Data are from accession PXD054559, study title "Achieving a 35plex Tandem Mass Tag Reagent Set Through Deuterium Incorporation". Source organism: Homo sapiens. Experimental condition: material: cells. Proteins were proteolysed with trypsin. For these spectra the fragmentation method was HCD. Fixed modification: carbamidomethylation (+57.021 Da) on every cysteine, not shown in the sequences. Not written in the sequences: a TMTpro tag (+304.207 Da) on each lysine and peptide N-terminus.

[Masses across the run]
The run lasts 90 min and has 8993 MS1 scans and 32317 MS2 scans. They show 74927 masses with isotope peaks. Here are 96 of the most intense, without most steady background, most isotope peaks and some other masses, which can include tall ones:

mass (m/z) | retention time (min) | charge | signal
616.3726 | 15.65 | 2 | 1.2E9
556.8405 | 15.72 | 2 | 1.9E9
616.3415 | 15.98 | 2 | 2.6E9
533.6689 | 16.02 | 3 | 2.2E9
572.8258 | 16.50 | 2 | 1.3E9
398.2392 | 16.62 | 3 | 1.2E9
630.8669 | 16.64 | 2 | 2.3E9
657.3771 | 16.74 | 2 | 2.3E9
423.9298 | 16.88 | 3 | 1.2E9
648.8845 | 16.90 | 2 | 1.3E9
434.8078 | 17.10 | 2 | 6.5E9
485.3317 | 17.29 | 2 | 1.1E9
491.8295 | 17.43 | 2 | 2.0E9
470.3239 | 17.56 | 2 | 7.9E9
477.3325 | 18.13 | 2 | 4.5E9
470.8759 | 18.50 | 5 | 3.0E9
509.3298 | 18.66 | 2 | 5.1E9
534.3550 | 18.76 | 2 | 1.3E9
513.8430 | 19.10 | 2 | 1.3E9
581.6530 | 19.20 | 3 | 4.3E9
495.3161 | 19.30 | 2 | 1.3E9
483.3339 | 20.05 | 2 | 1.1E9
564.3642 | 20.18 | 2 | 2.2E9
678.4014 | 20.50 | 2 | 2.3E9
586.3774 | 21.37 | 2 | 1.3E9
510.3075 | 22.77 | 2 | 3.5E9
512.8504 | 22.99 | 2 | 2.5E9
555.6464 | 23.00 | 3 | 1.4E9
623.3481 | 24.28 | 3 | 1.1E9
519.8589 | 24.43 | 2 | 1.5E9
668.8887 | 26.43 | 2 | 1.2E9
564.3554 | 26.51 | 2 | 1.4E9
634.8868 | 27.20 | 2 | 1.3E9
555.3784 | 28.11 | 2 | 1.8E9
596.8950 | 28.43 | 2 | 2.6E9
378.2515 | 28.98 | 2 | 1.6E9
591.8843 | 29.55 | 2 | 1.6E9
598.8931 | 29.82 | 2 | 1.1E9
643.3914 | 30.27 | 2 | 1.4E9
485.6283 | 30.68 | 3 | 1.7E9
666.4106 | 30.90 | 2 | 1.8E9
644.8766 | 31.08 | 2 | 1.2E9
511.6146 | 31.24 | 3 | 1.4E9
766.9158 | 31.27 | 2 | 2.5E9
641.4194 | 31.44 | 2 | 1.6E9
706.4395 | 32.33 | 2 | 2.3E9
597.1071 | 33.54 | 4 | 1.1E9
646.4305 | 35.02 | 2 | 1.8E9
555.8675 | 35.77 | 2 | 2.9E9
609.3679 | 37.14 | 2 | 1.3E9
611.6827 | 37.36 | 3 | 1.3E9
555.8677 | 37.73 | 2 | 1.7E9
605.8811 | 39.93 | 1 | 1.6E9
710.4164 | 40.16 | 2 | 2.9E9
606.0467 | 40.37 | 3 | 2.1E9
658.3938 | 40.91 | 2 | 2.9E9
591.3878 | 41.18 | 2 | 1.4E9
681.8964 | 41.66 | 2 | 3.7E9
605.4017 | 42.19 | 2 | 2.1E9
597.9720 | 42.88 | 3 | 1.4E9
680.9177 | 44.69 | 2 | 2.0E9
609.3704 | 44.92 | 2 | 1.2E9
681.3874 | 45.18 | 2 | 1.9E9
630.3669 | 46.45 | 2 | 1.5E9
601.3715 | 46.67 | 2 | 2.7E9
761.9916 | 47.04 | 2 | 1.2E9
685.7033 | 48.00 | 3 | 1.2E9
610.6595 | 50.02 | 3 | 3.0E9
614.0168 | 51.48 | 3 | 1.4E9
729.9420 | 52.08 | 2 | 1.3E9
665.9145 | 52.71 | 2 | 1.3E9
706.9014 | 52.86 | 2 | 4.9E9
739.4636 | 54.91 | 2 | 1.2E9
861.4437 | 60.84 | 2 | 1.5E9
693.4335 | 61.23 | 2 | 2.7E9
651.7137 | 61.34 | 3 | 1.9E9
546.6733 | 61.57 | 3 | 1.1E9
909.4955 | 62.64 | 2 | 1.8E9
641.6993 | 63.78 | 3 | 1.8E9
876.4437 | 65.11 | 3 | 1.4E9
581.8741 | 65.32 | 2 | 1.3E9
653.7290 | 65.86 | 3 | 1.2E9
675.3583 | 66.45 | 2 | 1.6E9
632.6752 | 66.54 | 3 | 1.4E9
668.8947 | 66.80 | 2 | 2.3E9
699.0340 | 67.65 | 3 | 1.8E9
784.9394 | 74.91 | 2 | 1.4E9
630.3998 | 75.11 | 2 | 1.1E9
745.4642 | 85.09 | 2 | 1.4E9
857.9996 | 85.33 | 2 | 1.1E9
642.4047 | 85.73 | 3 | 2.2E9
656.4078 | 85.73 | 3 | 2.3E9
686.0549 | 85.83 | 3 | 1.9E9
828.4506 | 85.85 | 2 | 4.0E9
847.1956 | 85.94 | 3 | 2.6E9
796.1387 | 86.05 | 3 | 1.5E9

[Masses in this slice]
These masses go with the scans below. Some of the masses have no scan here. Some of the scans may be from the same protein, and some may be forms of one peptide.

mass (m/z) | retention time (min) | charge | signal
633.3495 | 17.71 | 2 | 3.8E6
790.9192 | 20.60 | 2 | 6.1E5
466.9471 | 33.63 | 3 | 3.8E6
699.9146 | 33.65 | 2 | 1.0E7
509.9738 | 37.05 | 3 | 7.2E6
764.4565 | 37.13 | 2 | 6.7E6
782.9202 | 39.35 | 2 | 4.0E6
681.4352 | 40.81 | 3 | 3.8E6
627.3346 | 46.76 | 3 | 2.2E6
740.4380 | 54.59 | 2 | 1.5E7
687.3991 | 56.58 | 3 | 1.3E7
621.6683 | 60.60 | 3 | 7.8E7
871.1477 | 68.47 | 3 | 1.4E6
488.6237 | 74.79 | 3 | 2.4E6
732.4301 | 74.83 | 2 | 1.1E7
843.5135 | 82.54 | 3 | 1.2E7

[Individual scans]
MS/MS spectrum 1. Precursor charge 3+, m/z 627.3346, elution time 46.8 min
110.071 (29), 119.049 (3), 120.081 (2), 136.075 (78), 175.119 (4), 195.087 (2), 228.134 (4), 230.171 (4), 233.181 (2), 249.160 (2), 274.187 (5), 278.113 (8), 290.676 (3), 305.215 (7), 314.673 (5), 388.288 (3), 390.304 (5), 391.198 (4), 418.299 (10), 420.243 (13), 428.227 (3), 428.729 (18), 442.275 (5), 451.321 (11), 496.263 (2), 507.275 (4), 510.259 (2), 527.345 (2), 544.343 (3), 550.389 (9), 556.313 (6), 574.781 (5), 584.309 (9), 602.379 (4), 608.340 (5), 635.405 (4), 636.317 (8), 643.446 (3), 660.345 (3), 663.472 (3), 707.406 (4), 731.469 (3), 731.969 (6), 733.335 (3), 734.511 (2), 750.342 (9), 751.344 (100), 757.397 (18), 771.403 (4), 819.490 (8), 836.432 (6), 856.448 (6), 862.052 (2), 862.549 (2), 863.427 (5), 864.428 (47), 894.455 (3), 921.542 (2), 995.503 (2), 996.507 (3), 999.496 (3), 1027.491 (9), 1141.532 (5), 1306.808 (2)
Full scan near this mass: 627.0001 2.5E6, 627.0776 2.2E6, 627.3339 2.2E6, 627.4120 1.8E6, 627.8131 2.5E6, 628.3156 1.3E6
Ranking:
#1 M(ox)GVYITHPAWEVR at M+1 (probable, 90%)
Source protein: Protocadherin Fat 1 (FAT1, Q14517)
Identified fragments:
- imm H, 110.071
- imm Y, 136.075
- y1, 175.119
- y2, 274.187
- tag ion, 305.215
- b3-CH4SO, 544.343
- b3, 608.340
- y5, 660.345
- b4-CH4SO, 707.406
- y6, 757.397
- b4, 771.403
- y7, 894.455
- y8, 995.503
- y8 isotope, 996.507

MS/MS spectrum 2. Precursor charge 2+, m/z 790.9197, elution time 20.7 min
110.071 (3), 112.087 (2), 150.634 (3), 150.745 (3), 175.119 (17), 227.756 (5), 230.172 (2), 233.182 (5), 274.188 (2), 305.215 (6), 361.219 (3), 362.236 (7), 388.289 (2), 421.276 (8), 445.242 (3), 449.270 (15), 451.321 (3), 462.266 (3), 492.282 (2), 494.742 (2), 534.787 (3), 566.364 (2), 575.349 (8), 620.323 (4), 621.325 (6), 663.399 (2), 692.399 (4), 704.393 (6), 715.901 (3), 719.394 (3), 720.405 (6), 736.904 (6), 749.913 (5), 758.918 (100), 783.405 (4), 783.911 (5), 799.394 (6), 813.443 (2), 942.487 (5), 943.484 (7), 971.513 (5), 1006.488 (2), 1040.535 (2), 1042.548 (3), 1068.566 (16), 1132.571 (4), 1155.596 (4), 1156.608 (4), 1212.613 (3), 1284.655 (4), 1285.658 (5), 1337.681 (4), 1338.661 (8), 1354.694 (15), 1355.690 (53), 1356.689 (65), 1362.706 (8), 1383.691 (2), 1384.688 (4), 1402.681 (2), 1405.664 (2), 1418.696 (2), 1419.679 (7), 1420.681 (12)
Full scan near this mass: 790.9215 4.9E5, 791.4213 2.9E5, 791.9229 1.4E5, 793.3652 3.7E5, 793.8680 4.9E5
Ranking:
#1 GSPPM(ox)SEITSVR (probable, 90%)
Source protein: Protocadherin Fat 1 (FAT1, Q14517)
Identified fragments:
- imm R-NH3, 112.087
- y1, 175.119
- y2, 274.188
- tag ion, 305.215
- y3, 361.219
- b1, 362.236
- a2, 421.276
- y4-NH3, 445.242
- b2, 449.270
- y4, 462.266
- y5, 575.349
- y6, 704.393
- precursor-CH4SO 2+, 758.918
- b6-CH4SO, 813.443
- b7-CH4SO, 942.487
- y9-CH4SO, 971.513
- b7, 1006.488
- y10-CH4SO, 1068.566
- y10, 1132.571
- y11-CH4SO, 1155.596
- y11-CH4SO isotope, 1156.608

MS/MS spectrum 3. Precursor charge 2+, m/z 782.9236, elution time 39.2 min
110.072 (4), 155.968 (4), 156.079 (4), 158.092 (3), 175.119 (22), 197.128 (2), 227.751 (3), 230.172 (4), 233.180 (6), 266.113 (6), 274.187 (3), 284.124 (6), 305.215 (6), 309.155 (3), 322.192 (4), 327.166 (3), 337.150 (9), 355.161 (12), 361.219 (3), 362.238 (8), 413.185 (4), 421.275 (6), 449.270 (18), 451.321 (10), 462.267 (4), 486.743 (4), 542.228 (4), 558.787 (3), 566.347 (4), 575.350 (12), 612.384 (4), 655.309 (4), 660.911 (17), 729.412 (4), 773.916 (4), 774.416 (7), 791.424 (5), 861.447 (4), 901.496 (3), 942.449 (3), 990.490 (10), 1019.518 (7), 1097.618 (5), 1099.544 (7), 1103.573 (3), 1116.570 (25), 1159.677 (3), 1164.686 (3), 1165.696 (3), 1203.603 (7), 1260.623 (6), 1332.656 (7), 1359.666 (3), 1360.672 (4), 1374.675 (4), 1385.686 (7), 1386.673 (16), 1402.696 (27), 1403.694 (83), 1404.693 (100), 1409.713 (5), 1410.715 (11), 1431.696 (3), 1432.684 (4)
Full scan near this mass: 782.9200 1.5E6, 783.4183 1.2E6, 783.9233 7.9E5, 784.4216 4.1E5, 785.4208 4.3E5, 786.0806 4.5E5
Compared with scan 2, the neutral mass is about 15.99 Da lighter. Recurring here: that scan's b1, b2, y1, y2, y3, y4 and y5. Shifted by that mass: that scan's b7 to 990.490, y10 to 1116.570.
Ranking:
#1 GSPPMSEITSVR (confident, 99%)
Source protein: Protocadherin Fat 1 (FAT1, Q14517)
Identified fragments:
- y1-NH3, 158.092
- y1, 175.119
- y2, 274.187
- tag ion, 305.215
- y3, 361.219
- b1, 362.238
- int(SPPM), 413.185
- a2, 421.275
- b2, 449.270
- y4, 462.267
- int(PPMSE), 542.228
- y10 2+, 558.787
- y5, 575.350
- int(PPMSEI), 655.309
- precursor-H2O 2+, 773.916
- b5, 774.416
- y7, 791.424
- b6, 861.447
- b7, 990.490
- y9, 1019.518
- y10-NH3, 1099.544
- b8, 1103.573
- y10, 1116.570
- y11, 1203.603

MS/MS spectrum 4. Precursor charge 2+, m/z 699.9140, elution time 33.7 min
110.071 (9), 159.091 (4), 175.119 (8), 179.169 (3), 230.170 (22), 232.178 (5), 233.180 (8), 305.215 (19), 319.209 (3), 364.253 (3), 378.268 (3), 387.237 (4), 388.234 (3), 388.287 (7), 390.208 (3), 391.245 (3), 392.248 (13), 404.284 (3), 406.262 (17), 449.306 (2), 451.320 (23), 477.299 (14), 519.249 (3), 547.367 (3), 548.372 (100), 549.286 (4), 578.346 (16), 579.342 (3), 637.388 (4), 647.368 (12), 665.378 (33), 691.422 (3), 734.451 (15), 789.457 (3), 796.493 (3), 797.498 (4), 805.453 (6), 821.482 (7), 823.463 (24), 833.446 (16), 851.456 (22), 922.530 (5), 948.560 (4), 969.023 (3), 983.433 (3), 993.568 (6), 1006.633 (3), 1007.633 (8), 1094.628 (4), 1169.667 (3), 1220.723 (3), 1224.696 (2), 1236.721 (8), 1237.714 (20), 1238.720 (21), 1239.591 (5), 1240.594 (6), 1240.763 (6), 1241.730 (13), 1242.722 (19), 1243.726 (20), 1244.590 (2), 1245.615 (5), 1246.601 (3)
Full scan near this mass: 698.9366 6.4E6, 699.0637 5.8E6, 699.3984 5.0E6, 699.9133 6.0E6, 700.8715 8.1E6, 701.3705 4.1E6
Ranking:
#1 TATSWPK (confident, 98%)
Source protein: Lipase maturation factor 2 (LMF2, Q9BU23)
Identified fragments:
- imm W, 159.091
- tag ion, 305.215
- a1, 378.268
- b1, 406.262
- a2, 449.306
- y1, 451.320
- b2, 477.299
- y2, 548.372
- b3, 578.346
- a4, 637.388
- b4-H2O, 647.368
- b4, 665.378
- y3, 734.451
- y4, 821.482
- a5, 823.463
- b5-H2O, 833.446
- b5, 851.456
- y5, 922.530
- y6, 993.568

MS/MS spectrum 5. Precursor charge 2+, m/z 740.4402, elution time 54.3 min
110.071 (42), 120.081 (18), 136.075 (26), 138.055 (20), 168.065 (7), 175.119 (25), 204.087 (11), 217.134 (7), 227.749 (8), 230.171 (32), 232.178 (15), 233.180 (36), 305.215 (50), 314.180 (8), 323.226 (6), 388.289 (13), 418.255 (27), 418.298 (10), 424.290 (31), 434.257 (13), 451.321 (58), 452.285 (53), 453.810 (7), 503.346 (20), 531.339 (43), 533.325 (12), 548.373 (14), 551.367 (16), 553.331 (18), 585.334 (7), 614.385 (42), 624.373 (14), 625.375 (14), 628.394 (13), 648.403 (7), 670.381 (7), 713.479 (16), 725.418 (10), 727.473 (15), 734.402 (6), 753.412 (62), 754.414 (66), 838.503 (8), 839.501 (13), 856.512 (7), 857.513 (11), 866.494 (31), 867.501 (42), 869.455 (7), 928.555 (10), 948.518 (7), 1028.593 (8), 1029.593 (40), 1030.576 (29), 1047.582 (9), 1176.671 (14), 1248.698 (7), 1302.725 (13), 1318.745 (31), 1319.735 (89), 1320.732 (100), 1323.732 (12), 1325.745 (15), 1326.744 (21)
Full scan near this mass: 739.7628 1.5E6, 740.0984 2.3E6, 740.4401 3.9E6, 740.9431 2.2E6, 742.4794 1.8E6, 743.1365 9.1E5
Ranking:
#1 FTAEIYK (confident, 99%)
Source protein: Protocadherin Fat 1 (FAT1, Q14517)
Identified fragments:
- imm F, 120.081
- imm Y, 136.075
- tag ion, 305.215
- a1, 424.290
- y1, 451.321
- b1, 452.285
- b2, 553.331
- y2, 614.385
- b3, 624.373
- a4, 725.418
- y3, 727.473
- b4, 753.412
- y4-H2O, 838.503
- y4, 856.512
- b5, 866.494
- y6, 1028.593

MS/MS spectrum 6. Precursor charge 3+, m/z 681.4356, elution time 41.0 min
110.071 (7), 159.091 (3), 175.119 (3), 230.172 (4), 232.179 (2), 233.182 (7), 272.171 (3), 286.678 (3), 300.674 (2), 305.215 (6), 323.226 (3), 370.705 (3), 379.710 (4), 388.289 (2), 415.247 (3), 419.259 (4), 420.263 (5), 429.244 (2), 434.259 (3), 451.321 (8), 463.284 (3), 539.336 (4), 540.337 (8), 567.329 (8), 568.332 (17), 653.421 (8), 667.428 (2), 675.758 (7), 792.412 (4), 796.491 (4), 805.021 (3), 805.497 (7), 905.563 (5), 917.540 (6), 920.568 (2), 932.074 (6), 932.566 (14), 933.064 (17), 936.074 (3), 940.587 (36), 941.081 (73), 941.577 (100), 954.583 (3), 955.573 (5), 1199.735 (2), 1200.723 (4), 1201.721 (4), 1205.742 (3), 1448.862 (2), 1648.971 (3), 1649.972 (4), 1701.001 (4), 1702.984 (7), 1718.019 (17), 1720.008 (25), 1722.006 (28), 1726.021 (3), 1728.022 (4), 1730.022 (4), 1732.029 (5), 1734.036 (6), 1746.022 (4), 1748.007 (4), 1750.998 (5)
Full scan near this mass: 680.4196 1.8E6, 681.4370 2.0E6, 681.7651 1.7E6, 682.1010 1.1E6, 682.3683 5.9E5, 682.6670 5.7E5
Ranking:
#1 EIVRDIKEK (likely, 80%)
Source protein: Actin, cytoplasmic 2 (ACTG1, P63261) (or a close relative), if the peptide is right
Identified fragments:
- tag ion, 305.215
- b1, 434.259
- y1, 451.321
- precursor-NH3 3+, 675.758
- b8 2+, 796.491
- y8 2+, 805.021
- b5, 917.540

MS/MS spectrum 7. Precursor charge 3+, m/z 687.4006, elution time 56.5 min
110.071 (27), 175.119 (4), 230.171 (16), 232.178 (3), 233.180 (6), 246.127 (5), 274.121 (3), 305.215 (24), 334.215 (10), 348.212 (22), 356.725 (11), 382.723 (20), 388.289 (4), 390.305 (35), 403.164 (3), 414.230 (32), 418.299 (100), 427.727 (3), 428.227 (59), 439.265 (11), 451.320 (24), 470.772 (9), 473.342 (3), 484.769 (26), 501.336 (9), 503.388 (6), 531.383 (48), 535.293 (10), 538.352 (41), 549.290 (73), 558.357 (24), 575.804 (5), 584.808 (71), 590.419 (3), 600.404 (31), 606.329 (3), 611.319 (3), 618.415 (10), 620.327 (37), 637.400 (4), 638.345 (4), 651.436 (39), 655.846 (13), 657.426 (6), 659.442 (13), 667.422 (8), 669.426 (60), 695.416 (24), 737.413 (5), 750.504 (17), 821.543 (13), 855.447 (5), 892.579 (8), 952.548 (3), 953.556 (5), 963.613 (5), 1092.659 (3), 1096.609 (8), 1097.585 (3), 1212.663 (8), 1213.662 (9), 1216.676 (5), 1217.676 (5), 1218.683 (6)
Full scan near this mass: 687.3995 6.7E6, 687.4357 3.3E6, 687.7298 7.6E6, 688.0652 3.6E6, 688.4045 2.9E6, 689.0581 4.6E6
Ranking:
#1 PVGHCLEAAAVLSK (confident, 99%)
Source protein: Pyruvate dehydrogenase E1 component subunit beta, mitochondrial (PDHB, P11177)
Identified fragments:
- imm H, 110.071
- int(CL-CO), 246.127
- int(CL), 274.121
- tag ion, 305.215
- b4 2+, 348.212
- int(CLE), 403.164
- b5 2+, 428.227
- y1, 451.320
- a2, 473.342
- b6 2+, 484.769
- b2, 501.336
- y2, 538.352
- b7 2+, 549.290
- b3, 558.357
- b8-H2O 2+, 575.804
- b8 2+, 584.808
- b9-H2O 2+, 611.319
- b9 2+, 620.327
- y3, 651.436
- b10 2+, 655.846
- a4, 667.422
- b4, 695.416
- y4, 750.504
- y5, 821.543
- b5, 855.447
- y6, 892.579
- y7, 963.613
- y8, 1092.659

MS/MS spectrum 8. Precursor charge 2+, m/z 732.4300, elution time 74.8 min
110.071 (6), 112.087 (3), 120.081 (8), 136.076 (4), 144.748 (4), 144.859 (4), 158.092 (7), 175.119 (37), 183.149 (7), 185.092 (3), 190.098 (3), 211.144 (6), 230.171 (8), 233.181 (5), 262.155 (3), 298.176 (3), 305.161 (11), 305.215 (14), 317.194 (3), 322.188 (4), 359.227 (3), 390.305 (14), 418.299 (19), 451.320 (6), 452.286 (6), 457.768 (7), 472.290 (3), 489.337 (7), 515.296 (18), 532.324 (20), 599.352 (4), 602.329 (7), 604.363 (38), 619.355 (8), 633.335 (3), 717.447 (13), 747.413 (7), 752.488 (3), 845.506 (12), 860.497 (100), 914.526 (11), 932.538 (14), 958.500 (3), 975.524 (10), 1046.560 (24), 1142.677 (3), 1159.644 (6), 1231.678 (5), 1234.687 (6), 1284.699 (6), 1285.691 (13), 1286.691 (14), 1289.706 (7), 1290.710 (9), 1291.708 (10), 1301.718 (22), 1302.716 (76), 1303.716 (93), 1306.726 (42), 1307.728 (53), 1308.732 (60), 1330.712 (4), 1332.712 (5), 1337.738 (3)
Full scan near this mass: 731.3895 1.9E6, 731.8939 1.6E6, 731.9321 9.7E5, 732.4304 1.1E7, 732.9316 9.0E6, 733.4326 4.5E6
Ranking:
#1 IADLQSPLFR (confident, 99%)
Source protein: Sacsin (SACS, Q9NZJ4)
Identified fragments:
- imm R-NH3, 112.087
- imm F, 120.081
- y1-NH3, 158.092
- y1, 175.119
- int(PL-CO), 183.149
- int(SP), 185.092
- int(PL), 211.144
- int(SPL), 298.176
- y2-NH3, 305.161
- tag ion, 305.215
- y2, 322.188
- a1, 390.305
- b1, 418.299
- b2, 489.337
- y4-NH3, 515.296
- y4, 532.324
- y5-NH3, 602.329
- b3, 604.363
- y5, 619.355
- b4, 717.447
- y6, 747.413
- b5, 845.506
- y7, 860.497
- b6-H2O, 914.526
- b6, 932.538
- y8-NH3, 958.500
- y8, 975.524
- y9, 1046.560
- b8, 1142.677

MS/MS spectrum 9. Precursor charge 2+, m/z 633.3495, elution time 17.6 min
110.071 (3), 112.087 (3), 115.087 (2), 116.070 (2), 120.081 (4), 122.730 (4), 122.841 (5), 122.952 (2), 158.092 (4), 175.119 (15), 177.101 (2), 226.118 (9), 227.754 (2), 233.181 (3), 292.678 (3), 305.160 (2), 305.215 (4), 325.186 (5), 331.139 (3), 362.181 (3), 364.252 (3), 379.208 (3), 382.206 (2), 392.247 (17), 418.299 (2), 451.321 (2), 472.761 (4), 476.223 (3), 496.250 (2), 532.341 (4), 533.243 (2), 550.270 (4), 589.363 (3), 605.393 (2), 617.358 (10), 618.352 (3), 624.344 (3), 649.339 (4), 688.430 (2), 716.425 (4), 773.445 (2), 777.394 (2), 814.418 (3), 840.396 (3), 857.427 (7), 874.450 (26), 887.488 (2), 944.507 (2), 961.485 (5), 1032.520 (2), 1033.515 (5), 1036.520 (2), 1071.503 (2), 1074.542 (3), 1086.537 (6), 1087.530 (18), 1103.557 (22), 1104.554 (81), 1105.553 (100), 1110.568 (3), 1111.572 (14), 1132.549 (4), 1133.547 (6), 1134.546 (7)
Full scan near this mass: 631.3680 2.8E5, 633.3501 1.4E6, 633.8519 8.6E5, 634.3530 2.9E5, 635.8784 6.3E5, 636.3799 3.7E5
Ranking:
#1 SPQVGNGFR (confident, 99%)
Source protein: Protocadherin Fat 1 (FAT1, Q14517)
Identified fragments:
- imm R-NH3, 112.087
- imm F, 120.081
- y1-NH3, 158.092
- y1, 175.119
- y2-NH3, 305.160
- tag ion, 305.215
- int(PQV), 325.186
- y3-NH3, 362.181
- a1, 364.252
- y3, 379.208
- int(PQVG), 382.206
- b1, 392.247
- y4-NH3, 476.223
- int(PQVGN), 496.250
- y5-NH3, 533.243
- y5, 550.270
- a3, 589.363
- b3, 617.358
- precursor-H2O 2+, 624.344
- y6, 649.339
- a4, 688.430
- b4, 716.425
- b5, 773.445
- y7, 777.394
- y8-NH3, 857.427
- y8, 874.450
- b6, 887.488
- b7, 944.507
- b8-NH3, 1074.542

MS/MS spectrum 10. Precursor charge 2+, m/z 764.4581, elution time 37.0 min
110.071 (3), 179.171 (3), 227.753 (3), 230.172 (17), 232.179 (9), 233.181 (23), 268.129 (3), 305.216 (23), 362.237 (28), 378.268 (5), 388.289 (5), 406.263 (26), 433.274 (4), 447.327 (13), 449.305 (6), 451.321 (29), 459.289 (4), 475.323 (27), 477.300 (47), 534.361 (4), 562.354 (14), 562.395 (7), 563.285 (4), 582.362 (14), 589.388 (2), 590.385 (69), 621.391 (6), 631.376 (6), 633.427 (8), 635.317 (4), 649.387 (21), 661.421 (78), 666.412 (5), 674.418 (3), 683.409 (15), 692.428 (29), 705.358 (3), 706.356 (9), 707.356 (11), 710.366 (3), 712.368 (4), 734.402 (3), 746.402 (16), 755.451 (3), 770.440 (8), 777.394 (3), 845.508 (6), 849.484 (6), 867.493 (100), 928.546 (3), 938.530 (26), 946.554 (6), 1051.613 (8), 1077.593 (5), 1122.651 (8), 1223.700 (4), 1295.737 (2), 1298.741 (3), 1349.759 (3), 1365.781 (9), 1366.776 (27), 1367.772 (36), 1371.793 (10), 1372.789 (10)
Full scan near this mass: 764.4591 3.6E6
Ranking:
#1 TALAPSTMK (confident, 99%)
Source protein: Actin, cytoplasmic 2 (ACTG1, P63261) (or a close relative)
Identified fragments:
- tag ion, 305.216
- a1, 378.268
- b1, 406.263
- a2, 449.305
- y1, 451.321
- b2-H2O, 459.289
- b2, 477.300
- a3, 562.395
- y2, 582.362
- b3, 590.385
- a4, 633.427
- b4, 661.421
- y3, 683.409
- precursor-H2O 2+, 755.451
- y4, 770.440
- b6, 845.508
- y5-H2O, 849.484
- y5, 867.493
- b7-H2O, 928.546
- y6, 938.530
- b7, 946.554
- y7, 1051.613
- b8, 1077.593
- y8, 1122.651

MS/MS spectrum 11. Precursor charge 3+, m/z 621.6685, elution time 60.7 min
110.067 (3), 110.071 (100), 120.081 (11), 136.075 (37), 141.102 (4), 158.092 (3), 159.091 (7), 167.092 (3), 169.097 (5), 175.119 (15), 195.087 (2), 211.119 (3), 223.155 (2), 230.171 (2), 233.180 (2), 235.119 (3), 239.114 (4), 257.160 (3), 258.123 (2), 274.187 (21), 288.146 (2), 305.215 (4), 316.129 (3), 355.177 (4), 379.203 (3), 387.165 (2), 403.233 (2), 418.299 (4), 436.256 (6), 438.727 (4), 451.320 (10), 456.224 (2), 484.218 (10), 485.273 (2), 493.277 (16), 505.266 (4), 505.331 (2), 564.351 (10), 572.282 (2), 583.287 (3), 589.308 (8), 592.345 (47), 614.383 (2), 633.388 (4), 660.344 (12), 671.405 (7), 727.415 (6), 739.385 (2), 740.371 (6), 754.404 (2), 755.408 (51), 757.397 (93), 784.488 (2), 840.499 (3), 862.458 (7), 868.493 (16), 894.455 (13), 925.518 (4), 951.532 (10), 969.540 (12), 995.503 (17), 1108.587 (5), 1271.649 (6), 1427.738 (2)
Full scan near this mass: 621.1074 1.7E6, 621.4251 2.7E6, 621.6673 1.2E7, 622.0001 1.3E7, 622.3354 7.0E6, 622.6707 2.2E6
Ranking:
#1 MGVYITHPAWEVR (confident, 99%)
Source protein: Protocadherin Fat 1 (FAT1, Q14517)
Identified fragments:
- imm H, 110.071
- imm Y, 136.075
- int(PA-CO), 141.102
- y1-NH3, 158.092
- imm W, 159.091
- int(PA), 169.097
- y1, 175.119
- int(TH-CO), 211.119
- int(HP), 235.119
- int(TH), 239.114
- y2-NH3, 257.160
- int(AW), 258.123
- y2, 274.187
- tag ion, 305.215
- int(WE), 316.129
- int(PAW), 355.177
- y6 2+, 379.203
- int(AWE), 387.165
- y3, 403.233
- b1, 436.256
- y7-H2O 2+, 438.727
- int(PAWE), 484.218
- b2, 493.277
- a3, 564.351
- y4-NH3, 572.282
- int(PAWEV), 583.287
- y4, 589.308
- b3, 592.345
- y5, 660.344
- a4, 727.415
- y6-H2O, 739.385
- y6-NH3, 740.371
- b4, 755.408
- y6, 757.397
- a5, 840.499
- b5, 868.493
- y7, 894.455
- b6-H2O, 951.532
- b6, 969.540
- y8, 995.503
- y9, 1108.587
- y10, 1271.649
- y12, 1427.738

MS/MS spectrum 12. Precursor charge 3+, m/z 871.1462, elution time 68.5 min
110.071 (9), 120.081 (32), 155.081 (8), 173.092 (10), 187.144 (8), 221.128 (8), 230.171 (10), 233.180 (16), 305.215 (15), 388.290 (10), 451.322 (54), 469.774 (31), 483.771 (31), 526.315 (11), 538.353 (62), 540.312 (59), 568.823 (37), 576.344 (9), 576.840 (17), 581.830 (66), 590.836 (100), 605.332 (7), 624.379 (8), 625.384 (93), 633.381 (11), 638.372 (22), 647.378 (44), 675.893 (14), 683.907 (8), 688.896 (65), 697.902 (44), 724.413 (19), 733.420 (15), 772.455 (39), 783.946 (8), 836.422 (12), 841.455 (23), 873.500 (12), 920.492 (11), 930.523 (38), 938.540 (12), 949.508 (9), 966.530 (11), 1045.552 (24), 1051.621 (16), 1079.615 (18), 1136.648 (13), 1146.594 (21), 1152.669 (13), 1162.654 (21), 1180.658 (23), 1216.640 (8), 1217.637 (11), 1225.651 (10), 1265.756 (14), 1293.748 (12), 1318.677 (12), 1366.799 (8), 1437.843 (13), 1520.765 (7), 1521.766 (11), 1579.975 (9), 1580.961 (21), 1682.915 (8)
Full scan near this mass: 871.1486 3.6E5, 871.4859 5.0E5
Ranking:
#1 RDNYLLTITATDGTFSSK (confident, 99%)
Source protein: Protocadherin Fat 1 (FAT1, Q14517)
Identified fragments:
- imm F, 120.081
- int(TA-H2O), 155.081
- int(TA), 173.092
- tag ion, 305.215
- y1, 451.322
- b5 2+, 483.771
- y2, 538.353
- b6 2+, 540.312
- b2, 576.344
- b7-H2O 2+, 581.830
- b7 2+, 590.836
- y3, 625.384
- b8-H2O 2+, 638.372
- b8 2+, 647.378
- b9-H2O 2+, 688.896
- b9 2+, 697.902
- b10-H2O 2+, 724.413
- b10 2+, 733.420
- y4, 772.455
- b11 2+, 783.946
- b4-NH3, 836.422
- b12 2+, 841.455
- y5, 873.500
- b14 2+, 920.492
- y6, 930.523
- a5, 938.540
- b5-NH3, 949.508
- b5, 966.530
- y7, 1045.552
- a6, 1051.621
- b6, 1079.615
- y8, 1146.594
- a7, 1152.669
- b7-H2O, 1162.654
- b7, 1180.658
- y9, 1217.637
- a8, 1265.756
- b8, 1293.748
- y10, 1318.677

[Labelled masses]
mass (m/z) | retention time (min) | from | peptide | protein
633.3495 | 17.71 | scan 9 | SPQVGNGFR | FAT1
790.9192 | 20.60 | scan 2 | GSPPM(ox)SEITSVR | FAT1
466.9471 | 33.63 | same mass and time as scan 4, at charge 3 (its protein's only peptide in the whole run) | TATSWPK | LMF2 (rests on one peptide)
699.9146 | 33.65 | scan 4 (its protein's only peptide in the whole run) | TATSWPK | LMF2 (rests on one peptide)
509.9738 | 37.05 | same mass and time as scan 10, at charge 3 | TALAPSTMK | ACTG1 (or a close relative)
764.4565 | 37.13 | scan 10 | TALAPSTMK | ACTG1 (or a close relative)
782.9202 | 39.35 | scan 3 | GSPPMSEITSVR | FAT1
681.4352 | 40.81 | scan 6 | EIVRDIKEK (uncertain) | ACTG1 (or a close relative), if the peptide is right
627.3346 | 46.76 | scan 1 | M(ox)GVYITHPAWEVR at M+1 | FAT1
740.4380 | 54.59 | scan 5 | FTAEIYK | FAT1
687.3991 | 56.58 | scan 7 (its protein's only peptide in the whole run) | PVGHCLEAAAVLSK | PDHB (rests on one peptide)
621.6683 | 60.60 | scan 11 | MGVYITHPAWEVR | FAT1
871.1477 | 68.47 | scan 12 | RDNYLLTITATDGTFSSK | FAT1
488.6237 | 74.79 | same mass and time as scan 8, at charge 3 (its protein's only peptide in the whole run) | IADLQSPLFR | SACS (rests on one peptide)
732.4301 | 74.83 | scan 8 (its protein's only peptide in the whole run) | IADLQSPLFR | SACS (rests on one peptide)
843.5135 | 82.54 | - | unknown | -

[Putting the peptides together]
- Scans 1, 2, 3, 5, 9, 11 and 12: 5 peptides of Protocadherin Fat 1 (FAT1, Q14517). These scans cover residues 59-71, 1643-1654, 2918-2924, 2989-3006 and 3966-3974 of its 4588 residues.